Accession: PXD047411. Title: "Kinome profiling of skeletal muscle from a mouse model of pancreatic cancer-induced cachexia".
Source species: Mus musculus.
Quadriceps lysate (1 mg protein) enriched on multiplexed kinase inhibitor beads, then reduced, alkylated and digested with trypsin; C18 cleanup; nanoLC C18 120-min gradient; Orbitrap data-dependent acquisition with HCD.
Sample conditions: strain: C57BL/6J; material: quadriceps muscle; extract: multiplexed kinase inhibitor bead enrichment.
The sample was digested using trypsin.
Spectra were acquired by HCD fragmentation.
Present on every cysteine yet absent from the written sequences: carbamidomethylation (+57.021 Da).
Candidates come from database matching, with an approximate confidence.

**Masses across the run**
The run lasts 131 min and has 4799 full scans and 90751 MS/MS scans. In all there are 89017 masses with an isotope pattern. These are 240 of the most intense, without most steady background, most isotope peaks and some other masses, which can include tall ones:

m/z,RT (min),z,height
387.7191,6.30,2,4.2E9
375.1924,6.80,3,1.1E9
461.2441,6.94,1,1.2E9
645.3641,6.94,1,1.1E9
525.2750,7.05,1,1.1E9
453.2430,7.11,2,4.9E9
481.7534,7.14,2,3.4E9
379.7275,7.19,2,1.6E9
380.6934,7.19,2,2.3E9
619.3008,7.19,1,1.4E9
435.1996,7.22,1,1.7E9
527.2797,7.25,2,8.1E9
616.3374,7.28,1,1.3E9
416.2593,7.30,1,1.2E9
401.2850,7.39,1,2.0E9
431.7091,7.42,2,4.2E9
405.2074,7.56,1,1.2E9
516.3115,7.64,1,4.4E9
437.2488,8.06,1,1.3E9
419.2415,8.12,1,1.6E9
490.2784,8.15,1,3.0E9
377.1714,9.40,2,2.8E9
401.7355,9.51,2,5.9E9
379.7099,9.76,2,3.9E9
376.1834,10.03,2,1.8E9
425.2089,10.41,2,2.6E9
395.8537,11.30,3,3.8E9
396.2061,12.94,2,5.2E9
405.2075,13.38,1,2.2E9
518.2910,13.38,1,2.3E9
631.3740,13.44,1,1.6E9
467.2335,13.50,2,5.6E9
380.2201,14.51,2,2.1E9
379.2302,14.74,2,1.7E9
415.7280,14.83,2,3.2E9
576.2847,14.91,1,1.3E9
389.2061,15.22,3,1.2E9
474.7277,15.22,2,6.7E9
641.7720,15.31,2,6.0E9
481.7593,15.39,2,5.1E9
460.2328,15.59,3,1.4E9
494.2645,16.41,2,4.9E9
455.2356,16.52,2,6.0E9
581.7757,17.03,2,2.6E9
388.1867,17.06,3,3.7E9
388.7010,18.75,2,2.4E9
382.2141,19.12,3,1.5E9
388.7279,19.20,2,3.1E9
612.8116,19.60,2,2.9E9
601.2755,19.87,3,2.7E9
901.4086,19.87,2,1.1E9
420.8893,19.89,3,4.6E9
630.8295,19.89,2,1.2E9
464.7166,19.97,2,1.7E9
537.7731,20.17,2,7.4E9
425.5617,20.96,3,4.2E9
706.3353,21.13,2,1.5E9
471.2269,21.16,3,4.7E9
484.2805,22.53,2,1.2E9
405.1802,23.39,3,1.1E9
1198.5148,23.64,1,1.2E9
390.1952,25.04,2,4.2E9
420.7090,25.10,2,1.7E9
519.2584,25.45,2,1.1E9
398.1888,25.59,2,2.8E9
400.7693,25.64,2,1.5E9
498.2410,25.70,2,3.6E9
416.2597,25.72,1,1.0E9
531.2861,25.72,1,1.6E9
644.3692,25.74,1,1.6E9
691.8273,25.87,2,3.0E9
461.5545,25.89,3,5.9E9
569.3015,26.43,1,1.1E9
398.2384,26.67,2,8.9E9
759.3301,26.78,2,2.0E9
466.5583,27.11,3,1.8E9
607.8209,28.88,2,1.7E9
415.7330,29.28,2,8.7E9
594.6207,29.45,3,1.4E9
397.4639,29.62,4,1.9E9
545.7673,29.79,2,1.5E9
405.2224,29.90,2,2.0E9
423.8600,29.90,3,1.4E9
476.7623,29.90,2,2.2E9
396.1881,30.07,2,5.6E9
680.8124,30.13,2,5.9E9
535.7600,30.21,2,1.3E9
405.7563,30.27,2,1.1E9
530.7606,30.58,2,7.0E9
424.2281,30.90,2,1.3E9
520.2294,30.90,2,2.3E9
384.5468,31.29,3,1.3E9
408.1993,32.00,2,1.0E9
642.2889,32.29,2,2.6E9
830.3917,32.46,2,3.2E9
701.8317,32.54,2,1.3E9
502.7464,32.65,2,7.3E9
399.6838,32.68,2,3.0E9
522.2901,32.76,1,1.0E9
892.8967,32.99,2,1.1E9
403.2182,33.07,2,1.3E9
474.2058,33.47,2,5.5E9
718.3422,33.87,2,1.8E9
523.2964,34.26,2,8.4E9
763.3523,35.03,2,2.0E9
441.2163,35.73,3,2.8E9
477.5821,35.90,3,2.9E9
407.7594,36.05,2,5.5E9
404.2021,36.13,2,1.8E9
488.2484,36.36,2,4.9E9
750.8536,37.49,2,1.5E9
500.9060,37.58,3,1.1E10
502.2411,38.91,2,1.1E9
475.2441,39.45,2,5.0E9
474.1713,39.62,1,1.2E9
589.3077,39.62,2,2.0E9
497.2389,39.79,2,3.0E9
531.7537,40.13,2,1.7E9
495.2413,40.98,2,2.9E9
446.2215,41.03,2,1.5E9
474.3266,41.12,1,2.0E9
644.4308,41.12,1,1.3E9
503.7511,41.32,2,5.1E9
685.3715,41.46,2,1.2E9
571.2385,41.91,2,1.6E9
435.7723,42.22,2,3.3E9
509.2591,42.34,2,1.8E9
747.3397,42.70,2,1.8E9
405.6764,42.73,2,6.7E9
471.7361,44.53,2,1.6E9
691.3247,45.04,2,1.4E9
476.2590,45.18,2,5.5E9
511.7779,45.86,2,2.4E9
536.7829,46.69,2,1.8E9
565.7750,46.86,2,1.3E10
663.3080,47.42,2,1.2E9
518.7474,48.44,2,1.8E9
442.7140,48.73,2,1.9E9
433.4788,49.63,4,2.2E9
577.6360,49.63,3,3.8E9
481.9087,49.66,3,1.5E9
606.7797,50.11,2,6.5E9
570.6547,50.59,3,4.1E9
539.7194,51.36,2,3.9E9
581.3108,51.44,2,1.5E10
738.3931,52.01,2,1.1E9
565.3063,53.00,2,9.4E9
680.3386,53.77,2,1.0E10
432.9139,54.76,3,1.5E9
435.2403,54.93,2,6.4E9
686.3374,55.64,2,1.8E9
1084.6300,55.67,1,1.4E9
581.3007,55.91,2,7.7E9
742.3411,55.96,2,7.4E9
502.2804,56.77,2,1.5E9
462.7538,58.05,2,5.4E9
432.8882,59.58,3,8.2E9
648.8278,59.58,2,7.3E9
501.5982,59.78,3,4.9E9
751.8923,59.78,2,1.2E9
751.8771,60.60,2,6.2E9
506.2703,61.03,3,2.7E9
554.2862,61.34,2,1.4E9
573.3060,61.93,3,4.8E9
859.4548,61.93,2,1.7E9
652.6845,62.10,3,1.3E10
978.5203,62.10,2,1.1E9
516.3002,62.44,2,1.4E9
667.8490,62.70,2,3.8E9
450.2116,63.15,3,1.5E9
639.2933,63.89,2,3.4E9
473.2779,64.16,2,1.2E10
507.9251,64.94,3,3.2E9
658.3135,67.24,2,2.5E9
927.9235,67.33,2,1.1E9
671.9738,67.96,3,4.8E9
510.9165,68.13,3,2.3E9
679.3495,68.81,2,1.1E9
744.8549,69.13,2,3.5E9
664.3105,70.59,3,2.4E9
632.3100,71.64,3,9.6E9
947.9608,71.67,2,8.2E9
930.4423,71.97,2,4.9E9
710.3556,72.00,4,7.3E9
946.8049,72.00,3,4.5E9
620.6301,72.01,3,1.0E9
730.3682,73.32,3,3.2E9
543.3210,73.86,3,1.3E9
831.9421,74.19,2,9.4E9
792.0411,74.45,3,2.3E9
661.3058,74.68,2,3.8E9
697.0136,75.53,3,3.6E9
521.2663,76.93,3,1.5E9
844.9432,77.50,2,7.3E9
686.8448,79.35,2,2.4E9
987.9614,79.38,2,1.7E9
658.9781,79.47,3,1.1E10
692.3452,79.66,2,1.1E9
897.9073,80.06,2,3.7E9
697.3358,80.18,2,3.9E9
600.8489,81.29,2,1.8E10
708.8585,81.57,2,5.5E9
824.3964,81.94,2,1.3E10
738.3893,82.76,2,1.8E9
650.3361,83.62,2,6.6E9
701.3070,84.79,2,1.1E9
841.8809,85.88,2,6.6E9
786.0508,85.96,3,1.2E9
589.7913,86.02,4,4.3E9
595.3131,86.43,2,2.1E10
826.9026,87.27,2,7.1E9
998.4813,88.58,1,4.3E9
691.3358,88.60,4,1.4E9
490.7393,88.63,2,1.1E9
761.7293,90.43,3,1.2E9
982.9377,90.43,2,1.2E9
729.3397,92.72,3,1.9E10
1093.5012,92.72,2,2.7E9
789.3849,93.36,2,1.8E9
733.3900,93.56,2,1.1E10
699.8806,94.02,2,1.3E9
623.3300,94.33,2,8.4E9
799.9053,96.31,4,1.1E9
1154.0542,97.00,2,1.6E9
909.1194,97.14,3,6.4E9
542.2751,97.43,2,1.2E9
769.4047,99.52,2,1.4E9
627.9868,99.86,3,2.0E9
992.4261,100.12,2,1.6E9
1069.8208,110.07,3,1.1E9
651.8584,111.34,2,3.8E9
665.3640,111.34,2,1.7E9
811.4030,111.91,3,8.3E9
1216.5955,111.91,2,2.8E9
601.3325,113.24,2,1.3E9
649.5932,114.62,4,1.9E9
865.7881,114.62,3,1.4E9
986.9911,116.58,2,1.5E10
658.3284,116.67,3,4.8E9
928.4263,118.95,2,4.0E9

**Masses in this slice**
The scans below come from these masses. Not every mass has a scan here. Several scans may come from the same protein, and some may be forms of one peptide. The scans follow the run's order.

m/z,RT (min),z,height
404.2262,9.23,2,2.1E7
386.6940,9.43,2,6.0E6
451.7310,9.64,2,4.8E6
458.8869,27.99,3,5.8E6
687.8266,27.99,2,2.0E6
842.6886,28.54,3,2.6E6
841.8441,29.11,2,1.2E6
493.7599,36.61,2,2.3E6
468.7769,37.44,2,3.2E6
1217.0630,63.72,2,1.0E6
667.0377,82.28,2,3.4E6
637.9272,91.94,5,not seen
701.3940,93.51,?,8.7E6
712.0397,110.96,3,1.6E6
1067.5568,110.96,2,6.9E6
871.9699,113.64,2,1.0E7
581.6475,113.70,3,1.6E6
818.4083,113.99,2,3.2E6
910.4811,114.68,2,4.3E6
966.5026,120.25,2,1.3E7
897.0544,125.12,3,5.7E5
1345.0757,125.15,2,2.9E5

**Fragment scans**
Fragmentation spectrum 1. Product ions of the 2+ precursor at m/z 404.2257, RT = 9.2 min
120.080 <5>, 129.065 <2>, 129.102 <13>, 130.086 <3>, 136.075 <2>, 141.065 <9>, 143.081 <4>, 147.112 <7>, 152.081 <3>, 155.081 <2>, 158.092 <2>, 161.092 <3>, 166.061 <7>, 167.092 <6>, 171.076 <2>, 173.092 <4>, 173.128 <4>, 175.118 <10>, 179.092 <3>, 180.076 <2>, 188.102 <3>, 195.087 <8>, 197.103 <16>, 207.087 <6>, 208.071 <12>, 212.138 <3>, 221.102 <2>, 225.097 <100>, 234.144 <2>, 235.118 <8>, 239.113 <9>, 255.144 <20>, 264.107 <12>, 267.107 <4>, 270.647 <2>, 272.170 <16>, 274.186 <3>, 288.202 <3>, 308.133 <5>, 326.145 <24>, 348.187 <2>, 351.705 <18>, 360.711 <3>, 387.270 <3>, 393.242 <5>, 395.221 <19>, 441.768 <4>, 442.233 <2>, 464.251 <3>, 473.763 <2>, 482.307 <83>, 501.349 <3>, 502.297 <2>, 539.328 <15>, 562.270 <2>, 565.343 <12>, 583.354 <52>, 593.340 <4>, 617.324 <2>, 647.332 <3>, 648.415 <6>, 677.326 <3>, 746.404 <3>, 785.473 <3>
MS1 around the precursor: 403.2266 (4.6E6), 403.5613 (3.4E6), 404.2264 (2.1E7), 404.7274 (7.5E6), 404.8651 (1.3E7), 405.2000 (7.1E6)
Ion assignments: y1-NH3 = 158.092 | y1 = 175.118 | a2 = 197.103 | b2-H2O = 207.087 | HT-H2O internal = 221.102 | b2 = 225.097 | HT internal = 239.113 | y2-NH3 = 255.144 | y2 = 272.170 | b3-H2O = 308.133 | b3 = 326.145 | y6-H2O²⁺ = 351.705 | y6²⁺ = 360.711 | precursor-H2O²⁺ = 395.221 | y4 = 482.307 | y5-H2O = 565.343 | y5 = 583.354
Match: SHTPIPR
How sure: 0.99

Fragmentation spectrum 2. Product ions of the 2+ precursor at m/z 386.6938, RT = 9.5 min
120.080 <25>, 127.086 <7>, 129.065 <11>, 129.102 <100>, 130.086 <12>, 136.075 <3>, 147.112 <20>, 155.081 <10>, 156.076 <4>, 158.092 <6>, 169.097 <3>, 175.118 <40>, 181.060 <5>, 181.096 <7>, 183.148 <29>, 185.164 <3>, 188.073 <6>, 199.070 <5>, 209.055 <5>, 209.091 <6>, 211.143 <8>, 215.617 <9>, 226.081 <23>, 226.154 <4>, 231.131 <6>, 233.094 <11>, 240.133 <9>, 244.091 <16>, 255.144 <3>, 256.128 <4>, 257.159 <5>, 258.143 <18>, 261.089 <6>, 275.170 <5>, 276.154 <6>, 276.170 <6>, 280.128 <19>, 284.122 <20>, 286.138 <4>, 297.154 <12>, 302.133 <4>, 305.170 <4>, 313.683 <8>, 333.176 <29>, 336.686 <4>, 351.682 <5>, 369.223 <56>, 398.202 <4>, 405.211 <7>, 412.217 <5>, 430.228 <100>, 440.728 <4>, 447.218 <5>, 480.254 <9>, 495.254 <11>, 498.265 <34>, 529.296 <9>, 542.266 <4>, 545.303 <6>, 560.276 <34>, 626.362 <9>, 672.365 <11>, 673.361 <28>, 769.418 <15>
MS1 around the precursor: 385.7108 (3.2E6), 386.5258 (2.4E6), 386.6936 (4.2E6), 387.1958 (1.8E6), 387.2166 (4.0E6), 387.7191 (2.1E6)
Ion assignments: y1-H2O = 129.102 | y1-NH3 = 130.086 | y1 = 147.112 | y4²⁺ = 215.617 | b2-H2O = 226.081 | b2 = 244.091 | y2-H2O = 258.143 | y2 = 276.154 | PGE internal = 284.122 | y3 = 333.176 | y4-H2O = 412.217 | y4 = 430.228 | y5 = 529.296
Match: ENVPGEK
How sure: 0.98

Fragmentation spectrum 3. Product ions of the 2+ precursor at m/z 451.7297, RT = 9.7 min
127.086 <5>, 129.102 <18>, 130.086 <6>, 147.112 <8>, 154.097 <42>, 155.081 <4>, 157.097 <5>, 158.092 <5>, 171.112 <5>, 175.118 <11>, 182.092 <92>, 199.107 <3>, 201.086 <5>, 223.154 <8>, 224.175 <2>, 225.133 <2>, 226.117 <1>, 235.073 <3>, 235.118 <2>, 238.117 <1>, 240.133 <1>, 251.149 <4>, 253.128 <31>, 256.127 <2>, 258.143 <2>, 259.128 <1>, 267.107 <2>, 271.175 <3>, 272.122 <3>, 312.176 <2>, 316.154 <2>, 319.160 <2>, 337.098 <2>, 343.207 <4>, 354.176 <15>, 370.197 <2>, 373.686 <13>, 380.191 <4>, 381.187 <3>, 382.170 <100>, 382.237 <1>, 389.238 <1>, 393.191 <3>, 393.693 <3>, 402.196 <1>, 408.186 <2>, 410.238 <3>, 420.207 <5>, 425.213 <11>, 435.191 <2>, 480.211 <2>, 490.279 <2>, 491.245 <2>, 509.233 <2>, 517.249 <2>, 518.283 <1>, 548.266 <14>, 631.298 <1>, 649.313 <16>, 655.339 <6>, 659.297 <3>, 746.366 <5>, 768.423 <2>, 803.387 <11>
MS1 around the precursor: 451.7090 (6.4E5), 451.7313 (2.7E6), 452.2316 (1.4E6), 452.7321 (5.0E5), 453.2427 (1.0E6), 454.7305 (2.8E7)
Ion assignments: a2 = 129.102 | y1-NH3 = 130.086 | y1 = 147.112 | b2 = 157.097 | GPT-H2O internal = 238.117 | GPT internal = 256.127 | y7-H2O²⁺ = 316.154 | y3 = 319.160 | y8²⁺ = 373.686 | y9-H2O²⁺ = 393.191 | y9²⁺ = 402.196 | y4 = 420.207 | y5 = 491.245 | y6 = 548.266 | y7-H2O = 631.298 | y7 = 649.313 | y8 = 746.366 | y9 = 803.387
Match: VGPTGATGDK
How sure: 0.99

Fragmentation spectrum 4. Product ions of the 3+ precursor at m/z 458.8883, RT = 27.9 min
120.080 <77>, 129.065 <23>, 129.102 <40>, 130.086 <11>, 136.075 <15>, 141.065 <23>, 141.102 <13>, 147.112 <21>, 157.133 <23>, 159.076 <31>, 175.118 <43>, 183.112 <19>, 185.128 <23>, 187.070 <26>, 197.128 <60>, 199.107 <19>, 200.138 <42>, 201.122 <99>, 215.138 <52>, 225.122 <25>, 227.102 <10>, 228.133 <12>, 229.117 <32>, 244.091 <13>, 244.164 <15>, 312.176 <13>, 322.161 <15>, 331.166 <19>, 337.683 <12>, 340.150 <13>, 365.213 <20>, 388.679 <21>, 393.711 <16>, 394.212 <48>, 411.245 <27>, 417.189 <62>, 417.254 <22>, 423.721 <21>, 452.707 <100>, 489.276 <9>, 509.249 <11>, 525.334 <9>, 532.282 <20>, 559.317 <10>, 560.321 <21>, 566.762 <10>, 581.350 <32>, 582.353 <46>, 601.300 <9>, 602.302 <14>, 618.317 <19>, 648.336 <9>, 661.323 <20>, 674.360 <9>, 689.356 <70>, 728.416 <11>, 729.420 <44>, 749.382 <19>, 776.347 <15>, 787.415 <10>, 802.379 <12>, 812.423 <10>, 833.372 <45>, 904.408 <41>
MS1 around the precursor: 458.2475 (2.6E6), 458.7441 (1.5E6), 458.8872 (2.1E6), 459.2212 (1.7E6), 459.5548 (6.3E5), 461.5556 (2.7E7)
Ion assignments: y1-H2O = 129.102 | y1-NH3 = 130.086 | y1 = 147.112 | a2 = 215.138 | b2-H2O = 225.122 | AGD internal = 244.091 | y5-H2O²⁺ = 322.161 | y5²⁺ = 331.166 | b3-H2O = 340.150 | y6²⁺ = 388.679 | y7²⁺ = 417.189 | y3 = 417.254 | y8²⁺ = 452.707 | y9²⁺ = 509.249 | y4 = 532.282 | y10²⁺ = 566.762 | y5 = 661.323 | y6 = 776.347 | y7 = 833.372 | y8 = 904.408
Match: ELDIAGDEDNRK
How sure: 0.99

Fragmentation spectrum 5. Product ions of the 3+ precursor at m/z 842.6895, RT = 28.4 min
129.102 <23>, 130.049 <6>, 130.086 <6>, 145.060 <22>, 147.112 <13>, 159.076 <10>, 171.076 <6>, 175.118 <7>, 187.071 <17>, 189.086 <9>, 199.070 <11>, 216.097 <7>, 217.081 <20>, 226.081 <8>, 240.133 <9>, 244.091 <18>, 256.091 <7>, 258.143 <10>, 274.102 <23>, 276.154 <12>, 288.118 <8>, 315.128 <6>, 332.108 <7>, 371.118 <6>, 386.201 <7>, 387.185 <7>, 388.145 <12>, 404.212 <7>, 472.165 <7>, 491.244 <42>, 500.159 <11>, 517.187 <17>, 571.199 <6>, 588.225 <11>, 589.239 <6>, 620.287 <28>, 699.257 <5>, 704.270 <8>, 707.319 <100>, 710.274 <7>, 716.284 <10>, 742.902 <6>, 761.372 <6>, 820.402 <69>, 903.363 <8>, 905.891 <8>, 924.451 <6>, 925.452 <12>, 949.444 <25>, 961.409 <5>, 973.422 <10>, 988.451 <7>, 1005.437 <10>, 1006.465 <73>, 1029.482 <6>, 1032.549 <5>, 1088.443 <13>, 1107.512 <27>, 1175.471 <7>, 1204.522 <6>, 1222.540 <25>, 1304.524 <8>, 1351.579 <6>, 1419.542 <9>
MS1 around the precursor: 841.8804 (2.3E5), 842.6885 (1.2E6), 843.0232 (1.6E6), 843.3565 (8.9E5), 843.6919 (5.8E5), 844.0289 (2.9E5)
Ion assignments: y1-H2O = 129.102 | y1-NH3 = 130.086 | b2 = 145.060 | y1 = 147.112 | TG internal = 159.076 | GE internal = 187.071 | SE-CO internal = 189.086 | SE-H2O internal = 199.070 | SQ internal = 216.097 | SE internal = 217.081 | EN-H2O internal = 226.081 | EN internal = 244.091 | b3-H2O = 256.091 | y2-H2O = 258.143 | b3 = 274.102 | y2 = 276.154 | TGE internal = 288.118 | NEA internal = 315.128 | EDS internal = 332.108 | b4-NH3 = 371.118 | y3-H2O = 386.201 | y3-NH3 = 387.185 | b4 = 388.145 | y3 = 404.212 | y4 = 491.244 | b5-NH3 = 500.159 | b5 = 517.187 | b6-NH3 = 571.199 | b6 = 588.225 | y5 = 620.287 | b7-NH3 = 699.257 | y6 = 707.319 | b13²⁺ = 710.274 | b7 = 716.284 | y7 = 820.402 | y16²⁺ = 905.891 | y8 = 949.444 | y17-NH3²⁺ = 961.409 | b9 = 973.422 | y9-H2O = 988.451 | y18²⁺ = 1005.437 | y9 = 1006.465 | b10 = 1088.443 | y10 = 1107.512 | b11 = 1175.471 | y11-H2O = 1204.522 | y11 = 1222.540 | b12 = 1304.524 | y12 = 1351.579 | b13 = 1419.542
Match: SGENEAQKEDSEDTGELSESQEK
How sure: 0.99

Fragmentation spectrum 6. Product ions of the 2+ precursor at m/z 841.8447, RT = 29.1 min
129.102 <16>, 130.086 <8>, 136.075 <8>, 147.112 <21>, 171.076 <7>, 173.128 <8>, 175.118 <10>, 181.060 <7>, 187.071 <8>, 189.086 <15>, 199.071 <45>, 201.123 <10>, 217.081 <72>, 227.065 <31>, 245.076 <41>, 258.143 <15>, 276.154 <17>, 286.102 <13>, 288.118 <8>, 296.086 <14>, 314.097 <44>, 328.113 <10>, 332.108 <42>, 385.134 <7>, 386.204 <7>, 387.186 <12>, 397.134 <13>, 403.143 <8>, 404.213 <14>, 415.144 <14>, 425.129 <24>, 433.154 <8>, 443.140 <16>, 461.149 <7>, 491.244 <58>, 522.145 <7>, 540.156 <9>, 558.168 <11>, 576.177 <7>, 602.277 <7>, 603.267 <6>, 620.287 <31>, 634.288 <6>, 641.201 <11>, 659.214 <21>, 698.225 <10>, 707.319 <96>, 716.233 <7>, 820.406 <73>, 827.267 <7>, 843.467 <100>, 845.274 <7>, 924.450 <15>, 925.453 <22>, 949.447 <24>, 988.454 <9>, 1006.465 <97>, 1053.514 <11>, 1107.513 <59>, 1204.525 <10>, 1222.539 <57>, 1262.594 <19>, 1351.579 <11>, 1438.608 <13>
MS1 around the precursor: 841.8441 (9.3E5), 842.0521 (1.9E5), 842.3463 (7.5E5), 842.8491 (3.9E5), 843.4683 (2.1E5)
Against scan 5, this peptide measures about 843.37 Da lighter. Shared peaks include that scan's y5, y6, y7, y8, y9, y10, y11 and y12. Shifted by that mass: that scan's b10 to 245.076 (b2 here), b11 to 332.108 (b3 here), b12 to 461.149 (b4 here), b13 to 576.177 (b5 here).
Ion assignments: y1-H2O = 129.102 | y1-NH3 = 130.086 | y1 = 147.112 | LS-CO internal = 173.128 | GE internal = 187.071 | LS internal = 201.123 | a2 = 217.081 | b2-H2O = 227.065 | b2 = 245.076 | y2-H2O = 258.143 | y2 = 276.154 | TGE internal = 288.118 | b3-H2O = 314.097 | b3 = 332.108 | y3-H2O = 386.204 | y3-NH3 = 387.186 | EDTG internal = 403.143 | y3 = 404.213 | a4 = 433.154 | b4-H2O = 443.140 | b4 = 461.149 | y4 = 491.244 | b5-H2O = 558.168 | b5 = 576.177 | y5-H2O = 602.277 | y5 = 620.287 | b6-H2O = 659.214 | y6 = 707.319 | b7-H2O = 716.233 | y7 = 820.406 | b8-H2O = 845.274 | y8 = 949.447 | y9-H2O = 988.454 | y9 = 1006.465 | y10 = 1107.513 | y11-H2O = 1204.525 | y11 = 1222.539 | y12 = 1351.579 | y13 = 1438.608
Match: EDSEDTGELSESQEK
How sure: 0.99

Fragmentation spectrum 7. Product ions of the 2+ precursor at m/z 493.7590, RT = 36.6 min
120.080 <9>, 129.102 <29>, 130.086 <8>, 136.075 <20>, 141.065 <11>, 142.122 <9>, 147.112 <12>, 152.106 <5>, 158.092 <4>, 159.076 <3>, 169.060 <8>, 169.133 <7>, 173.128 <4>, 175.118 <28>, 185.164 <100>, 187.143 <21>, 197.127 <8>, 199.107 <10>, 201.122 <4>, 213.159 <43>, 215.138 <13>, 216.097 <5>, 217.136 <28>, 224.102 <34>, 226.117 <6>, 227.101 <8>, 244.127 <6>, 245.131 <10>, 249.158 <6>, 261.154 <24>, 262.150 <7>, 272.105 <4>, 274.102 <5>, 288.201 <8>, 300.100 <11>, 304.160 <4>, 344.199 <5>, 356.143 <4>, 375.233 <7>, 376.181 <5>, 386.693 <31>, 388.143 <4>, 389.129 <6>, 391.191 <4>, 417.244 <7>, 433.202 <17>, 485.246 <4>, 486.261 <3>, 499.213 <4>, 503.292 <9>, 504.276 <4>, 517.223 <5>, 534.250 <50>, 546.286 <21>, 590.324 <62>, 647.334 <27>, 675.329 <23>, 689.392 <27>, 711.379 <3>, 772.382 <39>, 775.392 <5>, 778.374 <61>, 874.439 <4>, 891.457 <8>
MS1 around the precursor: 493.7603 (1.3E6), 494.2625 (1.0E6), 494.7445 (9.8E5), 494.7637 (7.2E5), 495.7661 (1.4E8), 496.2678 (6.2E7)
Ion assignments: y1-NH3 = 158.092 | y1 = 175.118 | a2 = 187.143 | b2-H2O = 197.127 | b2 = 215.138 | y2 = 304.160 | PEE internal = 356.143 | y6²⁺ = 386.693 | y3 = 417.244 | precursor-NH3²⁺ = 485.246 | y4 = 546.286 | y5 = 675.329 | y6 = 772.382
Match: LTPEEIER
How sure: 0.95

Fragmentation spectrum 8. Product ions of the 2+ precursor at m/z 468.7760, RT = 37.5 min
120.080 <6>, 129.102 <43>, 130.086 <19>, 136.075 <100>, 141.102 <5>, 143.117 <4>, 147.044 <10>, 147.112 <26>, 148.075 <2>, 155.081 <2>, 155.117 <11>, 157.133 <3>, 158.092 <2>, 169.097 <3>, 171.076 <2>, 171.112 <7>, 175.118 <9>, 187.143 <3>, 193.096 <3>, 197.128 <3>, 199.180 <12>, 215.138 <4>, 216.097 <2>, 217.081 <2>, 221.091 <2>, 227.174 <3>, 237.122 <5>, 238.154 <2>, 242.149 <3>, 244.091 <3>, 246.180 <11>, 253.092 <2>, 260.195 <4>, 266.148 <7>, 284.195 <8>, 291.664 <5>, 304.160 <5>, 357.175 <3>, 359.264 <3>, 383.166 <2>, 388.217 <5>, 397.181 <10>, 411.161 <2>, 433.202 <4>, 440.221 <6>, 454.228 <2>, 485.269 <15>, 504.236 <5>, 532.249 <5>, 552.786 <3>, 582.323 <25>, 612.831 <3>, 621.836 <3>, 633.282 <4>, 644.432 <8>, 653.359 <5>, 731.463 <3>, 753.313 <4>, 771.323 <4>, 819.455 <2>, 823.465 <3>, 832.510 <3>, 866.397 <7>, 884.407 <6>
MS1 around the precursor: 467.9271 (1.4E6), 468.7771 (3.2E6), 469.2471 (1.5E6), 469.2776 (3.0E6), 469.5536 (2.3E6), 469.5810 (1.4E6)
Ion assignments: y1-H2O = 129.102 | y1-NH3 = 130.086 | a2 = 143.117 | y1 = 147.112 | b2 = 171.112 | GLA internal = 242.149 | APP internal = 266.148 | b3 = 284.195 | y6²⁺ = 291.664 | y4 = 388.217 | y5 = 485.269 | y6 = 582.323 | y7 = 653.359 | y9 = 823.465
Match: LGLAPPPGSK
How sure: 0.99

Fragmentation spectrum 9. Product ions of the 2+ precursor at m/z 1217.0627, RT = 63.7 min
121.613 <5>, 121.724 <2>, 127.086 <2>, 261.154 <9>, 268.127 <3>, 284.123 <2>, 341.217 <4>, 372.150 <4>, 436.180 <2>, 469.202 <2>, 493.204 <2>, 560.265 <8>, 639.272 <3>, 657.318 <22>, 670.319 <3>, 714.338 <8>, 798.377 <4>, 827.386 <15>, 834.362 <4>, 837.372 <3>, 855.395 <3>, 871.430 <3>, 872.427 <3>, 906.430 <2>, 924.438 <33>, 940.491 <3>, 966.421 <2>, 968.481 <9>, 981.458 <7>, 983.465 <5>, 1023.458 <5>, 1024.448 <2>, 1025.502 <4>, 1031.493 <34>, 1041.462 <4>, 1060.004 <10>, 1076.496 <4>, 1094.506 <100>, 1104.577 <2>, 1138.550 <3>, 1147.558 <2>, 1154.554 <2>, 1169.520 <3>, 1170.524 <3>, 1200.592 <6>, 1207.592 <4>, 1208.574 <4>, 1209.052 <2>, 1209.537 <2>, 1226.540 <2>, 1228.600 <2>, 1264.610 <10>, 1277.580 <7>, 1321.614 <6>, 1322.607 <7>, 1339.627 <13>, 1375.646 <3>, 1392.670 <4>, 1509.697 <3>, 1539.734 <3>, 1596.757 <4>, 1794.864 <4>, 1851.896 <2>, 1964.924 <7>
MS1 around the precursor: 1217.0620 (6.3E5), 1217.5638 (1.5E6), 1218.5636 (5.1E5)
Ion assignments: y3 = 261.154 | GPP[+15.9949] internal = 268.127 | b4 = 372.150 | b5 = 469.202 | y6 = 560.265 | b7 = 639.272 | y7 = 657.318 | y8 = 714.338 | y9 = 827.386 | b9 = 837.372 | y10-H2O = 906.430 | y10 = 924.438 | y11 = 981.458 | b11-H2O = 1023.458 | y22²⁺ = 1031.493 | b11 = 1041.462 | y23²⁺ = 1060.004 | y12-H2O = 1076.496 | y12 = 1094.506 | b12 = 1169.520 | b12 M+1 = 1170.524 | y13 = 1207.592 | b13 = 1226.540 | y14 = 1264.610 | b14-H2O = 1321.614 | b14-NH3 = 1322.607 | b14 = 1339.627 | y15-NH3 = 1375.646 | y15 = 1392.670 | b16 = 1509.697 | y16 = 1539.734 | y17 = 1596.757 | y19 = 1794.864 | y20 = 1851.896 | y21 = 1964.924
Match: GEQGPP[+15.9949]GPTGFQGLP[+15.9949]GPP[+15.9949]GPP[+15.9949]GEGGK
How sure: 0.75

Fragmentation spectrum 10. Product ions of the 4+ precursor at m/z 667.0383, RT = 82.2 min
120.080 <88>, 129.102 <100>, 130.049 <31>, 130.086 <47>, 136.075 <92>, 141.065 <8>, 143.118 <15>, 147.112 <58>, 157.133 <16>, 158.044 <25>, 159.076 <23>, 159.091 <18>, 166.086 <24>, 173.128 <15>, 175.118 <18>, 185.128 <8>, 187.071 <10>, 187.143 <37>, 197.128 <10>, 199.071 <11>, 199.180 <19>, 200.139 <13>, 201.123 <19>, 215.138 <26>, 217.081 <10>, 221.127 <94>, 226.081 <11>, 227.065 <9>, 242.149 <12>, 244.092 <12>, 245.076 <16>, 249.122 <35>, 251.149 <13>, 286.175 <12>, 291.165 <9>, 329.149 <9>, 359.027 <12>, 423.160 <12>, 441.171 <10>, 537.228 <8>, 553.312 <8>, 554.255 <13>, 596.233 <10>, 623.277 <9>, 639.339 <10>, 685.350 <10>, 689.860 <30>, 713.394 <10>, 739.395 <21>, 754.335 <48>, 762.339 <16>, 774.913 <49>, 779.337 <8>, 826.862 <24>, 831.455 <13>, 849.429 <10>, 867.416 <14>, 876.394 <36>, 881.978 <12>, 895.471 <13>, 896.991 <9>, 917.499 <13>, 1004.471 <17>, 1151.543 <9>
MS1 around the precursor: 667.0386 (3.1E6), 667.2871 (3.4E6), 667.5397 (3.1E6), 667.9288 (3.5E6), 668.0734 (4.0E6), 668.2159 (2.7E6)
Ion assignments: -
Match: no confident match

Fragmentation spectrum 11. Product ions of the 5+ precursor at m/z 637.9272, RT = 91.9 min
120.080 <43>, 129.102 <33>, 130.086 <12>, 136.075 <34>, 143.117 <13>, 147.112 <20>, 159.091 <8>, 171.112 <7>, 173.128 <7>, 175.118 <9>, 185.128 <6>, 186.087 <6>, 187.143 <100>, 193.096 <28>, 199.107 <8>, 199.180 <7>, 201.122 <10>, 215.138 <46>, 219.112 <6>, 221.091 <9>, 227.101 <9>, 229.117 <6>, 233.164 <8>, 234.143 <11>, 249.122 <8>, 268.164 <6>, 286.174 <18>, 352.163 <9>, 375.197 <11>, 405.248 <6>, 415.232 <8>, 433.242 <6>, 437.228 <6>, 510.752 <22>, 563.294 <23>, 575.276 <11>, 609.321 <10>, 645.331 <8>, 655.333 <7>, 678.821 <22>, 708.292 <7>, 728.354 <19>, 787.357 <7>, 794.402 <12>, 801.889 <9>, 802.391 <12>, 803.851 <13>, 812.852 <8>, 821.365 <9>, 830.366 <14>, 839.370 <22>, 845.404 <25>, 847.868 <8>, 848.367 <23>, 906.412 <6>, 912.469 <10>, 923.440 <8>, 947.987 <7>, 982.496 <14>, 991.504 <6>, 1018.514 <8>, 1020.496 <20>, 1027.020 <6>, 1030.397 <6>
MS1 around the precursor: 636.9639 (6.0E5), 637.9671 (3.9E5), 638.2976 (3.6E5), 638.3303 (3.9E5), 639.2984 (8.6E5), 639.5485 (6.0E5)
Ion assignments: -
Match: unassigned

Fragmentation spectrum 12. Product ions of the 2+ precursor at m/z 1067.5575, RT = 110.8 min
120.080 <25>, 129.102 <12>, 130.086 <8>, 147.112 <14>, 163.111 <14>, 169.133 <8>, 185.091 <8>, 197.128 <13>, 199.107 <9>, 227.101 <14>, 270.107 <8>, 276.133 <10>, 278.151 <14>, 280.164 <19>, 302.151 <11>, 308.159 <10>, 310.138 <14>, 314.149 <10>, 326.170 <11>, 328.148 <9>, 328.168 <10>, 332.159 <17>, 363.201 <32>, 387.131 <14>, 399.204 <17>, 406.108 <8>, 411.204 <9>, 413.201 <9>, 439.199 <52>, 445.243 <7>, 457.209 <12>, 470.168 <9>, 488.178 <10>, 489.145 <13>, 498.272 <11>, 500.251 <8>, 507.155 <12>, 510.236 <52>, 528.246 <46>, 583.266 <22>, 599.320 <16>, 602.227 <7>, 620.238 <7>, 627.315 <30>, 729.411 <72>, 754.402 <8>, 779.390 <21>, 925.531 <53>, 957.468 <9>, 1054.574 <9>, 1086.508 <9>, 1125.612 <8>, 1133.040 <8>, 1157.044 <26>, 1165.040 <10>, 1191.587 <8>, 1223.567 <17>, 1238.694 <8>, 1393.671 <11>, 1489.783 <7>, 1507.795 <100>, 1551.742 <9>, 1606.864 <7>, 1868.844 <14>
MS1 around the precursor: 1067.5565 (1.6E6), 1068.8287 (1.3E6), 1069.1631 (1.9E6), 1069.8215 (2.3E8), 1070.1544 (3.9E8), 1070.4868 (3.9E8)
Ion assignments: y1-H2O = 129.102 | y1-NH3 = 130.086 | y1 = 147.112 | PV-CO internal = 169.133 | PS internal = 185.091 | PV internal = 197.128 | a2 = 199.107 | b2 = 227.101 | PGD internal = 270.107 | VMA internal = 302.151 | b3-H2O = 308.159 | b3 = 326.170 | PVM internal = 328.168 | PVMA internal = 399.204 | PSLD internal = 413.201 | b4-H2O = 439.199 | b4 = 457.209 | PVMAV internal = 498.272 | a5 = 500.251 | b5-H2O = 510.236 | b5 = 528.246 | PGDLAE internal = 583.266 | a6 = 599.320 | b6 = 627.315 | y7 = 729.411 | y15²⁺ = 754.402 | y9 = 925.531 | y10 = 1054.574 | y11 = 1125.612 | y12 = 1238.694 | y15-H2O = 1489.783 | y15 = 1507.795 | y16 = 1606.864
Match: EPVMAVPGDLAEPVPSLDLGK
How sure: 0.99

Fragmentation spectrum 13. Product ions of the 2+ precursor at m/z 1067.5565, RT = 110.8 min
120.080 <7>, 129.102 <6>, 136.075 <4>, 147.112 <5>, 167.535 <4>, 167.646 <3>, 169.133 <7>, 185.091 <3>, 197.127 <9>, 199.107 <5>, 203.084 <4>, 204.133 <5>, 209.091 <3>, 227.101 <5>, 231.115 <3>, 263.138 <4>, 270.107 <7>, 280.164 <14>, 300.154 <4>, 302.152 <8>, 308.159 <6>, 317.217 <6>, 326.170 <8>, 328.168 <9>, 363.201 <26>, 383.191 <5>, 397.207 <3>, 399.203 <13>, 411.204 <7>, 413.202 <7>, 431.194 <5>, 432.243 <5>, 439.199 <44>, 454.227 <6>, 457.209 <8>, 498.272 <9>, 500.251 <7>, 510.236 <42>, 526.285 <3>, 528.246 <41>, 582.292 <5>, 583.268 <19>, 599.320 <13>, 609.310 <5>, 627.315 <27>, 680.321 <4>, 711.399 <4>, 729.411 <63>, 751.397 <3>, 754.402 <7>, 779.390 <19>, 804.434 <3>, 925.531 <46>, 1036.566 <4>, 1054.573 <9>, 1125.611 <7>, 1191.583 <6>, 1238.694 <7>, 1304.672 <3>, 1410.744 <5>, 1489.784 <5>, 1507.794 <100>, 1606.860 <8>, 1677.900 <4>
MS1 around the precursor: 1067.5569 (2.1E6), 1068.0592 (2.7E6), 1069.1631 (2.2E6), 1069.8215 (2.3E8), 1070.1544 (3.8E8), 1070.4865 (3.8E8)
The same precursor as scan 12 and at about the same time. The peaks in common include that scan's y7, y9, y10, y11, y12, y15, y15²⁺ and y16.
Ion assignments: y1-H2O = 129.102 | y1 = 147.112 | PV-CO internal = 169.133 | PS internal = 185.091 | PV internal = 197.127 | a2 = 199.107 | MA internal = 203.084 | y2 = 204.133 | b2-H2O = 209.091 | b2 = 227.101 | VM internal = 231.115 | PGD internal = 270.107 | DLA internal = 300.154 | VMA internal = 302.152 | b3-H2O = 308.159 | y3 = 317.217 | b3 = 326.170 | PVM internal = 328.168 | PGDL internal = 383.191 | AEPV internal = 397.207 | PVMA internal = 399.203 | PSLD internal = 413.202 | y4 = 432.243 | b4-H2O = 439.199 | PGDLA internal = 454.227 | b4 = 457.209 | PVMAV internal = 498.272 | a5 = 500.251 | b5-H2O = 510.236 | PSLDL internal = 526.285 | b5 = 528.246 | PGDLAE internal = 583.268 | a6 = 599.320 | b6-H2O = 609.310 | b6 = 627.315 | y7-H2O = 711.399 | y7 = 729.411 | y15²⁺ = 754.402 | y9 = 925.531 | y10-H2O = 1036.566 | y10 = 1054.573 | y11 = 1125.611 | y12 = 1238.694 | y14 = 1410.744 | y15-H2O = 1489.784 | y15 = 1507.794 | y16 = 1606.860 | y17 = 1677.900
Match: EPVMAVPGDLAEPVPSLDLGK
How sure: 0.99

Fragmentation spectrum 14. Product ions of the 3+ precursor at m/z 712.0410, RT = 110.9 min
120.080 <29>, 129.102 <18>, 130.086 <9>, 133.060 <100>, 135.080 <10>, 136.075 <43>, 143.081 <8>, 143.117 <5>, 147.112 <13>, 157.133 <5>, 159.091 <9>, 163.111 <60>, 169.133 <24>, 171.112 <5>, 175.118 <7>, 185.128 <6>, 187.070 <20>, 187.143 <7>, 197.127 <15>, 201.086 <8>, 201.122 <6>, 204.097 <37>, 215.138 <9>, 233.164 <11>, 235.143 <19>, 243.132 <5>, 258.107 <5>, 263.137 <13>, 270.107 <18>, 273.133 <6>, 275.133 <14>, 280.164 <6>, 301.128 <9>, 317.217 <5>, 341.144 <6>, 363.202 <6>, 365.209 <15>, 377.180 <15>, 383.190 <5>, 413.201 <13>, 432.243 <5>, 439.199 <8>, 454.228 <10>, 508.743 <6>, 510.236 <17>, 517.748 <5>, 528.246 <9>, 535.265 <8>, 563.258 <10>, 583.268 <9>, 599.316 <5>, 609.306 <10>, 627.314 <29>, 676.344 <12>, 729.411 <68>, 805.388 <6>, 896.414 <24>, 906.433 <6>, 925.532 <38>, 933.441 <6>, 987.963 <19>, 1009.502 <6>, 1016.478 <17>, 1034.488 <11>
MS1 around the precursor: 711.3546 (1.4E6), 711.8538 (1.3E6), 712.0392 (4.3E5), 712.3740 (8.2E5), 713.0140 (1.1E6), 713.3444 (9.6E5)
Same neutral mass as scan 12, in a different charge state and at about the same time. Shared peaks include scan 12's b5, b6, y1, y7 and y9.
Ion assignments: y1-H2O = 129.102 | y1-NH3 = 130.086 | y1 = 147.112 | PGD internal = 270.107 | y3 = 317.217 | y7²⁺ = 365.209 | PGDL internal = 383.190 | PSLD internal = 413.201 | y4 = 432.243 | b4-H2O = 439.199 | PGDLA internal = 454.228 | b5-H2O = 510.236 | b5 = 528.246 | PGDLAE internal = 583.268 | a6 = 599.316 | b6-H2O = 609.306 | b6 = 627.314 | y7 = 729.411 | b9 = 896.414 | y9 = 925.532 | b10 = 1009.502
Match: EPVMAVPGDLAEPVPSLDLGK
How sure: 0.90

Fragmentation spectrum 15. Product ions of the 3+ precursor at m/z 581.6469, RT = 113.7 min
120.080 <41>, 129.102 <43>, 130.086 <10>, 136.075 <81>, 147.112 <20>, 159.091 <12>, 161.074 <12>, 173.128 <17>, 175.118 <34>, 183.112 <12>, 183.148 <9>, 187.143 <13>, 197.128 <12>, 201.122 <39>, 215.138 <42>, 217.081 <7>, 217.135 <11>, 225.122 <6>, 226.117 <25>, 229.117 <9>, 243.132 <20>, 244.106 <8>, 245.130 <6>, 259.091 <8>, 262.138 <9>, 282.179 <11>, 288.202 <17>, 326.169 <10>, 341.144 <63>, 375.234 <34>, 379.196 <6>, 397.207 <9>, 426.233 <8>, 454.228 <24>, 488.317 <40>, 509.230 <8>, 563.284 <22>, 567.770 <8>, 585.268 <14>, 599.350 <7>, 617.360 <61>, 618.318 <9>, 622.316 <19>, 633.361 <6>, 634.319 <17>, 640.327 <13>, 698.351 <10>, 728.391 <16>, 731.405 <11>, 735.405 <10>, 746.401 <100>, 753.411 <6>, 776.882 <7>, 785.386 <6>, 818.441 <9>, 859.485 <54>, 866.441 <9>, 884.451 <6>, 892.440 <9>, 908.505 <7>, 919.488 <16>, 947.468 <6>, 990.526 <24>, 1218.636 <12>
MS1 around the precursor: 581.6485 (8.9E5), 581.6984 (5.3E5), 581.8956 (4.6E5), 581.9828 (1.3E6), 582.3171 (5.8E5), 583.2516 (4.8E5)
Ion assignments: a2 = 173.128 | y1 = 175.118 | b2-H2O = 183.112 | VP internal = 197.128 | b2 = 201.122 | IE-CO internal = 215.138 | LM-CO internal = 217.135 | IE-H2O internal = 225.122 | PQ internal = 226.117 | DL internal = 229.117 | IE internal = 243.132 | LM internal = 245.130 | EE internal = 259.091 | b3-H2O = 282.179 | y2 = 288.202 | PQD internal = 341.144 | y3 = 375.234 | PQDL internal = 454.228 | y4 = 488.317 | PQDLM internal = 585.268 | y5-H2O = 599.350 | y5 = 617.360 | b6-H2O = 622.316 | b6 = 640.327 | PQDLMI internal = 698.351 | y6-H2O = 728.391 | b7-H2O = 735.405 | y6 = 746.401 | b7 = 753.411 | y7 = 859.485 | b8-H2O = 866.441 | b8 = 884.451 | y8 = 990.526 | y10 = 1218.636
Match: LSVPQDLMIEELSLR
How sure: 0.99

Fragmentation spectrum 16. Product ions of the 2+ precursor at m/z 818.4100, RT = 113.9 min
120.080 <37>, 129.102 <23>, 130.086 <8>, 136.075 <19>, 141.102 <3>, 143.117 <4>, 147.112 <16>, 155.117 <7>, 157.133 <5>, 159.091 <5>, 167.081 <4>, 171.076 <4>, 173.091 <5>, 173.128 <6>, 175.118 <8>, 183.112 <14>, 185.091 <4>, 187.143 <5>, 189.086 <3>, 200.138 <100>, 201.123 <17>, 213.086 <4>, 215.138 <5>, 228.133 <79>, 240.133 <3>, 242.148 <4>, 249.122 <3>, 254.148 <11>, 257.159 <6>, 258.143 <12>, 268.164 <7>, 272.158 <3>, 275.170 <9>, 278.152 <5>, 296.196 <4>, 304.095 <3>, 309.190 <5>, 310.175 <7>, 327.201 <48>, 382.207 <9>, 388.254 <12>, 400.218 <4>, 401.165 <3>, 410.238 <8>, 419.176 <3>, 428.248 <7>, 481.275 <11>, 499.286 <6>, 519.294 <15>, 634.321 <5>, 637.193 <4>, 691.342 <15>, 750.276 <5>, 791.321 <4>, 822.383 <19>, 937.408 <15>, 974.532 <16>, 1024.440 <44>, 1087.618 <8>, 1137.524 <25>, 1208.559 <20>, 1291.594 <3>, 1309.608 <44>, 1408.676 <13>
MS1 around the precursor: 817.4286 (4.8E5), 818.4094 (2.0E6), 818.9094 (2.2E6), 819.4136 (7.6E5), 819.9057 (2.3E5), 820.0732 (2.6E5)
Ion assignments: y1-H2O = 129.102 | y1-NH3 = 130.086 | y1 = 147.112 | TA internal = 173.091 | VT-CO internal = 173.128 | VT-H2O internal = 183.112 | a2 = 200.138 | VT internal = 201.123 | b2 = 228.133 | LQ internal = 242.148 | VTA-H2O internal = 254.148 | y2-H2O = 257.159 | y2-NH3 = 258.143 | VTA internal = 272.158 | y2 = 275.170 | DMG internal = 304.095 | b3-H2O = 309.190 | b3-NH3 = 310.175 | b3 = 327.201 | y3 = 388.254 | b4-H2O = 410.238 | b4 = 428.248 | b5-H2O = 481.275 | b5 = 499.286 | y4 = 519.294 | y5 = 634.321 | y6 = 691.342 | y7 = 822.383 | y8 = 937.408 | y9 = 1024.440 | y10 = 1137.524 | y11 = 1208.559 | y12-H2O = 1291.594 | y12 = 1309.608 | y13 = 1408.676
Match: NLVTALSDMGDMLQK
How sure: 0.90

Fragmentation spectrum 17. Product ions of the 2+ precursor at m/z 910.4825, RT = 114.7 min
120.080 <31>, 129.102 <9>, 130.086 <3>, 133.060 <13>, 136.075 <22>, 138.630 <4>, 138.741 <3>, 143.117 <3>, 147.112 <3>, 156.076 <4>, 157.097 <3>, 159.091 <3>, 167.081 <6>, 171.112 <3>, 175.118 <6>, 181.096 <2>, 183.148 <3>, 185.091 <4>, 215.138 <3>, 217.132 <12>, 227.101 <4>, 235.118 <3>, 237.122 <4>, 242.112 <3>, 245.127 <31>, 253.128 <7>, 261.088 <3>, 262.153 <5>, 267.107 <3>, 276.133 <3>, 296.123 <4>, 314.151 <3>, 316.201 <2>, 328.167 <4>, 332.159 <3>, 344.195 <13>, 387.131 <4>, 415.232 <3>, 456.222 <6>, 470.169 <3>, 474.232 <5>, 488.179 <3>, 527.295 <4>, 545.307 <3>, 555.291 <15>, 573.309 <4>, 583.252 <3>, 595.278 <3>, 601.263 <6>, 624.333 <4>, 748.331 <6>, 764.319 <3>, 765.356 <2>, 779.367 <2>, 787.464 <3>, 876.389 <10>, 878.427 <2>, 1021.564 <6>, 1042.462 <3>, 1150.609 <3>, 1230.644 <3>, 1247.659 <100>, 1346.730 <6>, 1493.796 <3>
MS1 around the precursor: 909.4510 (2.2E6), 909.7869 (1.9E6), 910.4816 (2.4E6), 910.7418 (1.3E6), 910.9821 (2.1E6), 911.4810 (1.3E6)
Ion assignments: imm. F = 120.080 | GL-CO internal = 143.117 | GL internal = 171.112 | y1 = 175.118 | PF-CO internal = 217.132 | PE internal = 227.101 | PF internal = 245.127 | PFV internal = 344.195 | b5-H2O = 456.222 | b5 = 474.232 | b6-H2O = 555.291 | y11²⁺ = 624.333 | y7 = 787.464 | y9 = 1021.564 | y10 = 1150.609 | y11 = 1247.659 | y12 = 1346.730 | y13 = 1493.796
Match: AGTPFVPESFSGLELLR
How sure: 0.90

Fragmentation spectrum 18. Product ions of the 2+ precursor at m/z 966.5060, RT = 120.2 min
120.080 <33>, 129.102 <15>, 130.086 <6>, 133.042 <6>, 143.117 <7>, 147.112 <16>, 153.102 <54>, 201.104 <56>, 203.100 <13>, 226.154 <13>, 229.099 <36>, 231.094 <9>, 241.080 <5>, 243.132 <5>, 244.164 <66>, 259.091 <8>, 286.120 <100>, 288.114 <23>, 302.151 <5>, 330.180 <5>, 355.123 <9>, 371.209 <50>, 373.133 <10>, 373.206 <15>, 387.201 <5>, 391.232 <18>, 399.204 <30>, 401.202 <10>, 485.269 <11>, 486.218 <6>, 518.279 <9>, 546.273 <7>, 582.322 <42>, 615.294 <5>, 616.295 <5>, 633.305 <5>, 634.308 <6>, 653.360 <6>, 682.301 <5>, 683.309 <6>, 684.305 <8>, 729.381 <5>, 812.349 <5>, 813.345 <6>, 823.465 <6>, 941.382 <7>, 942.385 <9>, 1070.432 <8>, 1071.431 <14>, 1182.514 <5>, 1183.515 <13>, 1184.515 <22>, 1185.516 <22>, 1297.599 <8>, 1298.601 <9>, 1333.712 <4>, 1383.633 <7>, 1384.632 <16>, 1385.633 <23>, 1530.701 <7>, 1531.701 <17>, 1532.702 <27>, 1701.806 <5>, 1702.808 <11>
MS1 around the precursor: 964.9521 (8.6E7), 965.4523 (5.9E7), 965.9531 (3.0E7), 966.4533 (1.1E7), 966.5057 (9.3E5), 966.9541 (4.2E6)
Compared with scan 8, the neutral mass is about 995.46 Da heavier. Recurring here: that scan's y1, y5, y6, y7 and y9.
Ion assignments: imm. F = 120.080 | y1-H2O = 129.102 | y1-NH3 = 130.086 | y1 = 147.112 | a2 = 231.094 | b2-H2O = 241.080 | b2 = 259.091 | b3-H2O = 355.123 | b3 = 373.133 | y5 = 485.269 | b4 = 486.218 | y6 = 582.322 | y7 = 653.360 | y9 = 823.465 | y13 = 1333.712
Match: EENIIYSFLGLAPPPGSK
How sure: 0.99

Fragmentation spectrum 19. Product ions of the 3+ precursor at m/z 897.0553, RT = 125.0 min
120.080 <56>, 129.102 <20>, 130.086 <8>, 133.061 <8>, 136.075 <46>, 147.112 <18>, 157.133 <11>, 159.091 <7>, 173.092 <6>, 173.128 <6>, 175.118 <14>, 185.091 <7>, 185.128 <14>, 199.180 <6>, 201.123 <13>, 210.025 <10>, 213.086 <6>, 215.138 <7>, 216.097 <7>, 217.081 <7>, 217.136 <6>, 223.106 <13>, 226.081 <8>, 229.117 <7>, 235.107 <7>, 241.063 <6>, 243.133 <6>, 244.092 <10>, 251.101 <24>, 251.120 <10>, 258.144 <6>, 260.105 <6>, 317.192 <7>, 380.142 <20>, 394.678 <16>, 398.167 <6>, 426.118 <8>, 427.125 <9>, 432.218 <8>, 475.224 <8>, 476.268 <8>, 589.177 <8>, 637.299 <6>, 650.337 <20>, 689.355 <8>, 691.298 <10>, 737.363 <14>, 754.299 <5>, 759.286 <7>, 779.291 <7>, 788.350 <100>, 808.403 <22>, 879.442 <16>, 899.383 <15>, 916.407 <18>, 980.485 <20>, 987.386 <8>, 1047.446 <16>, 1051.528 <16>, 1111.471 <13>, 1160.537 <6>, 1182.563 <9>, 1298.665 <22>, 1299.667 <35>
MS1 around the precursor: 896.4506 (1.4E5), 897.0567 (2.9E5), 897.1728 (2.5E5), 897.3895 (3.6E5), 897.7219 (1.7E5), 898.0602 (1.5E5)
Ion assignments: imm. F = 120.080 | y1 = 175.118 | a2 = 251.120 | SGI internal = 258.144 | y3 = 317.192 | y8²⁺ = 394.678 | y4 = 432.218 | b6 = 637.299 | y7 = 691.298 | y8 = 788.350 | y9-NH3 = 899.383 | y9 = 916.407 | y10 = 1047.446 | b10 = 1111.471 | y11 = 1160.537
Match: MFTSGIDLMDMASELMQPSGDDAAR
How sure: 0.90

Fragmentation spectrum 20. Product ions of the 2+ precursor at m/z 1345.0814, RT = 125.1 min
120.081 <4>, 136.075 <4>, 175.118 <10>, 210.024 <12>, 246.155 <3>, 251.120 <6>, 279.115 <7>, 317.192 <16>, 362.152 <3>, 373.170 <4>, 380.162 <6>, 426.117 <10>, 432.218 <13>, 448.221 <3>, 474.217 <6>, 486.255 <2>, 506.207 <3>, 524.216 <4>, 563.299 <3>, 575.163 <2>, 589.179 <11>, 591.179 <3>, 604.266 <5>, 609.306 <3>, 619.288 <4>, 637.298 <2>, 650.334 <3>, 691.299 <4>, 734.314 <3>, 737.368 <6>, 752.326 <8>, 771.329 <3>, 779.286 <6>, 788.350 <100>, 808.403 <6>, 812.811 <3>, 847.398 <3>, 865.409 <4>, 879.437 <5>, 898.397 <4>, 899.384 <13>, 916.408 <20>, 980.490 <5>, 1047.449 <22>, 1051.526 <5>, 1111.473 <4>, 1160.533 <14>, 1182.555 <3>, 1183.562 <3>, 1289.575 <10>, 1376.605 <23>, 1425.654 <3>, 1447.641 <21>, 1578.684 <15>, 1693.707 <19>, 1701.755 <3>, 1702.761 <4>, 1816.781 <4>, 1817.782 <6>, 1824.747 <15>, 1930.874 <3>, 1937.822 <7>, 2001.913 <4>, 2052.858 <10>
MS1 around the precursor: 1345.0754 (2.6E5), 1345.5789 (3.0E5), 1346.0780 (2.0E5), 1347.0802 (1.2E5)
The same neutral mass as scan 19, at another charge and at about the same time. Recurring here: scan 19's y1, y3, y4, y7, y8, y9, y10 and y11.
Ion assignments: imm. F = 120.081 | y1 = 175.118 | y2 = 246.155 | a2 = 251.120 | b2 = 279.115 | y3 = 317.192 | b3-H2O = 362.152 | SGID internal = 373.170 | b3 = 380.162 | y4 = 432.218 | b5-H2O = 506.207 | b5 = 524.216 | y6 = 604.266 | a6 = 609.306 | b6-H2O = 619.288 | b6 = 637.298 | y7 = 691.299 | b7-H2O = 734.314 | b7 = 752.326 | y8-NH3 = 771.329 | y8 = 788.350 | b8-H2O = 847.398 | b8 = 865.409 | y9-H2O = 898.397 | y9-NH3 = 899.384 | y9 = 916.408 | y10 = 1047.449 | b10 = 1111.473 | y11 = 1160.533 | y12 = 1289.575 | y13 = 1376.605 | y14 = 1447.641 | y15 = 1578.684 | y16 = 1693.707 | y17 = 1824.747 | y18 = 1937.822 | y19 = 2052.858
Match: MFTSGIDLMDMASELMQPSGDDAAR
How sure: 0.99

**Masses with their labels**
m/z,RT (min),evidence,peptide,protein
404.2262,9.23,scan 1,SHTPIPR,Myoz3
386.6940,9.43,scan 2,ENVPGEK,Sh3bgr
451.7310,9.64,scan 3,VGPTGATGDK,Col5a2
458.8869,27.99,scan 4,ELDIAGDEDNRK,Sh3bgr
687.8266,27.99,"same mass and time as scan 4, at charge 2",ELDIAGDEDNRK,Sh3bgr
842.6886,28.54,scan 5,SGENEAQKEDSEDTGELSESQEK,Sh3bgr
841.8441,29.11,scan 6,EDSEDTGELSESQEK,Sh3bgr
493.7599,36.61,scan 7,LTPEEIER,Hspa5
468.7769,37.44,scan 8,LGLAPPPGSK,Sh3bgr
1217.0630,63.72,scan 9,GEQGPP[+15.9949]GPTGFQGLP[+15.9949]GPP[+15.9949]GPP[+15.9949]GEGGK (uncertain),"Col5a2, if the peptide is right"
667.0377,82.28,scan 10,unknown,-
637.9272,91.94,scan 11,unknown,-
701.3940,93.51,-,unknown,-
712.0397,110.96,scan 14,EPVMAVPGDLAEPVPSLDLGK,Myoz3
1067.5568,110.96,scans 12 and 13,EPVMAVPGDLAEPVPSLDLGK,Myoz3
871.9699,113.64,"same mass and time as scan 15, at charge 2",LSVPQDLMIEELSLR,Myoz3
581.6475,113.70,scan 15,LSVPQDLMIEELSLR,Myoz3
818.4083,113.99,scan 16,NLVTALSDMGDMLQK,Col15a1
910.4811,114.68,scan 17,AGTPFVPESFSGLELLR,Myoz3
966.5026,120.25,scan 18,EENIIYSFLGLAPPPGSK,Sh3bgr
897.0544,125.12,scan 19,MFTSGIDLMDMASELMQPSGDDAAR,Ech1
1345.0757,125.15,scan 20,MFTSGIDLMDMASELMQPSGDDAAR,Ech1

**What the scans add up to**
- Scans 1, 12, 13, 14, 15 and 17: 4 peptides of Myozenin-3 (Myoz3, Q8R4E4). These scans cover residues 8-28, 30-44, 177-183 and 207-223 of its 245 residues.
- Scans 2, 4, 5, 6, 8 and 18: 6 peptides of SH3 domain-binding glutamic acid-rich protein (Sh3bgr, Q9WUZ7). These scans cover residues 36-47, 51-57, 87-104 and 136-158 of its 214 residues.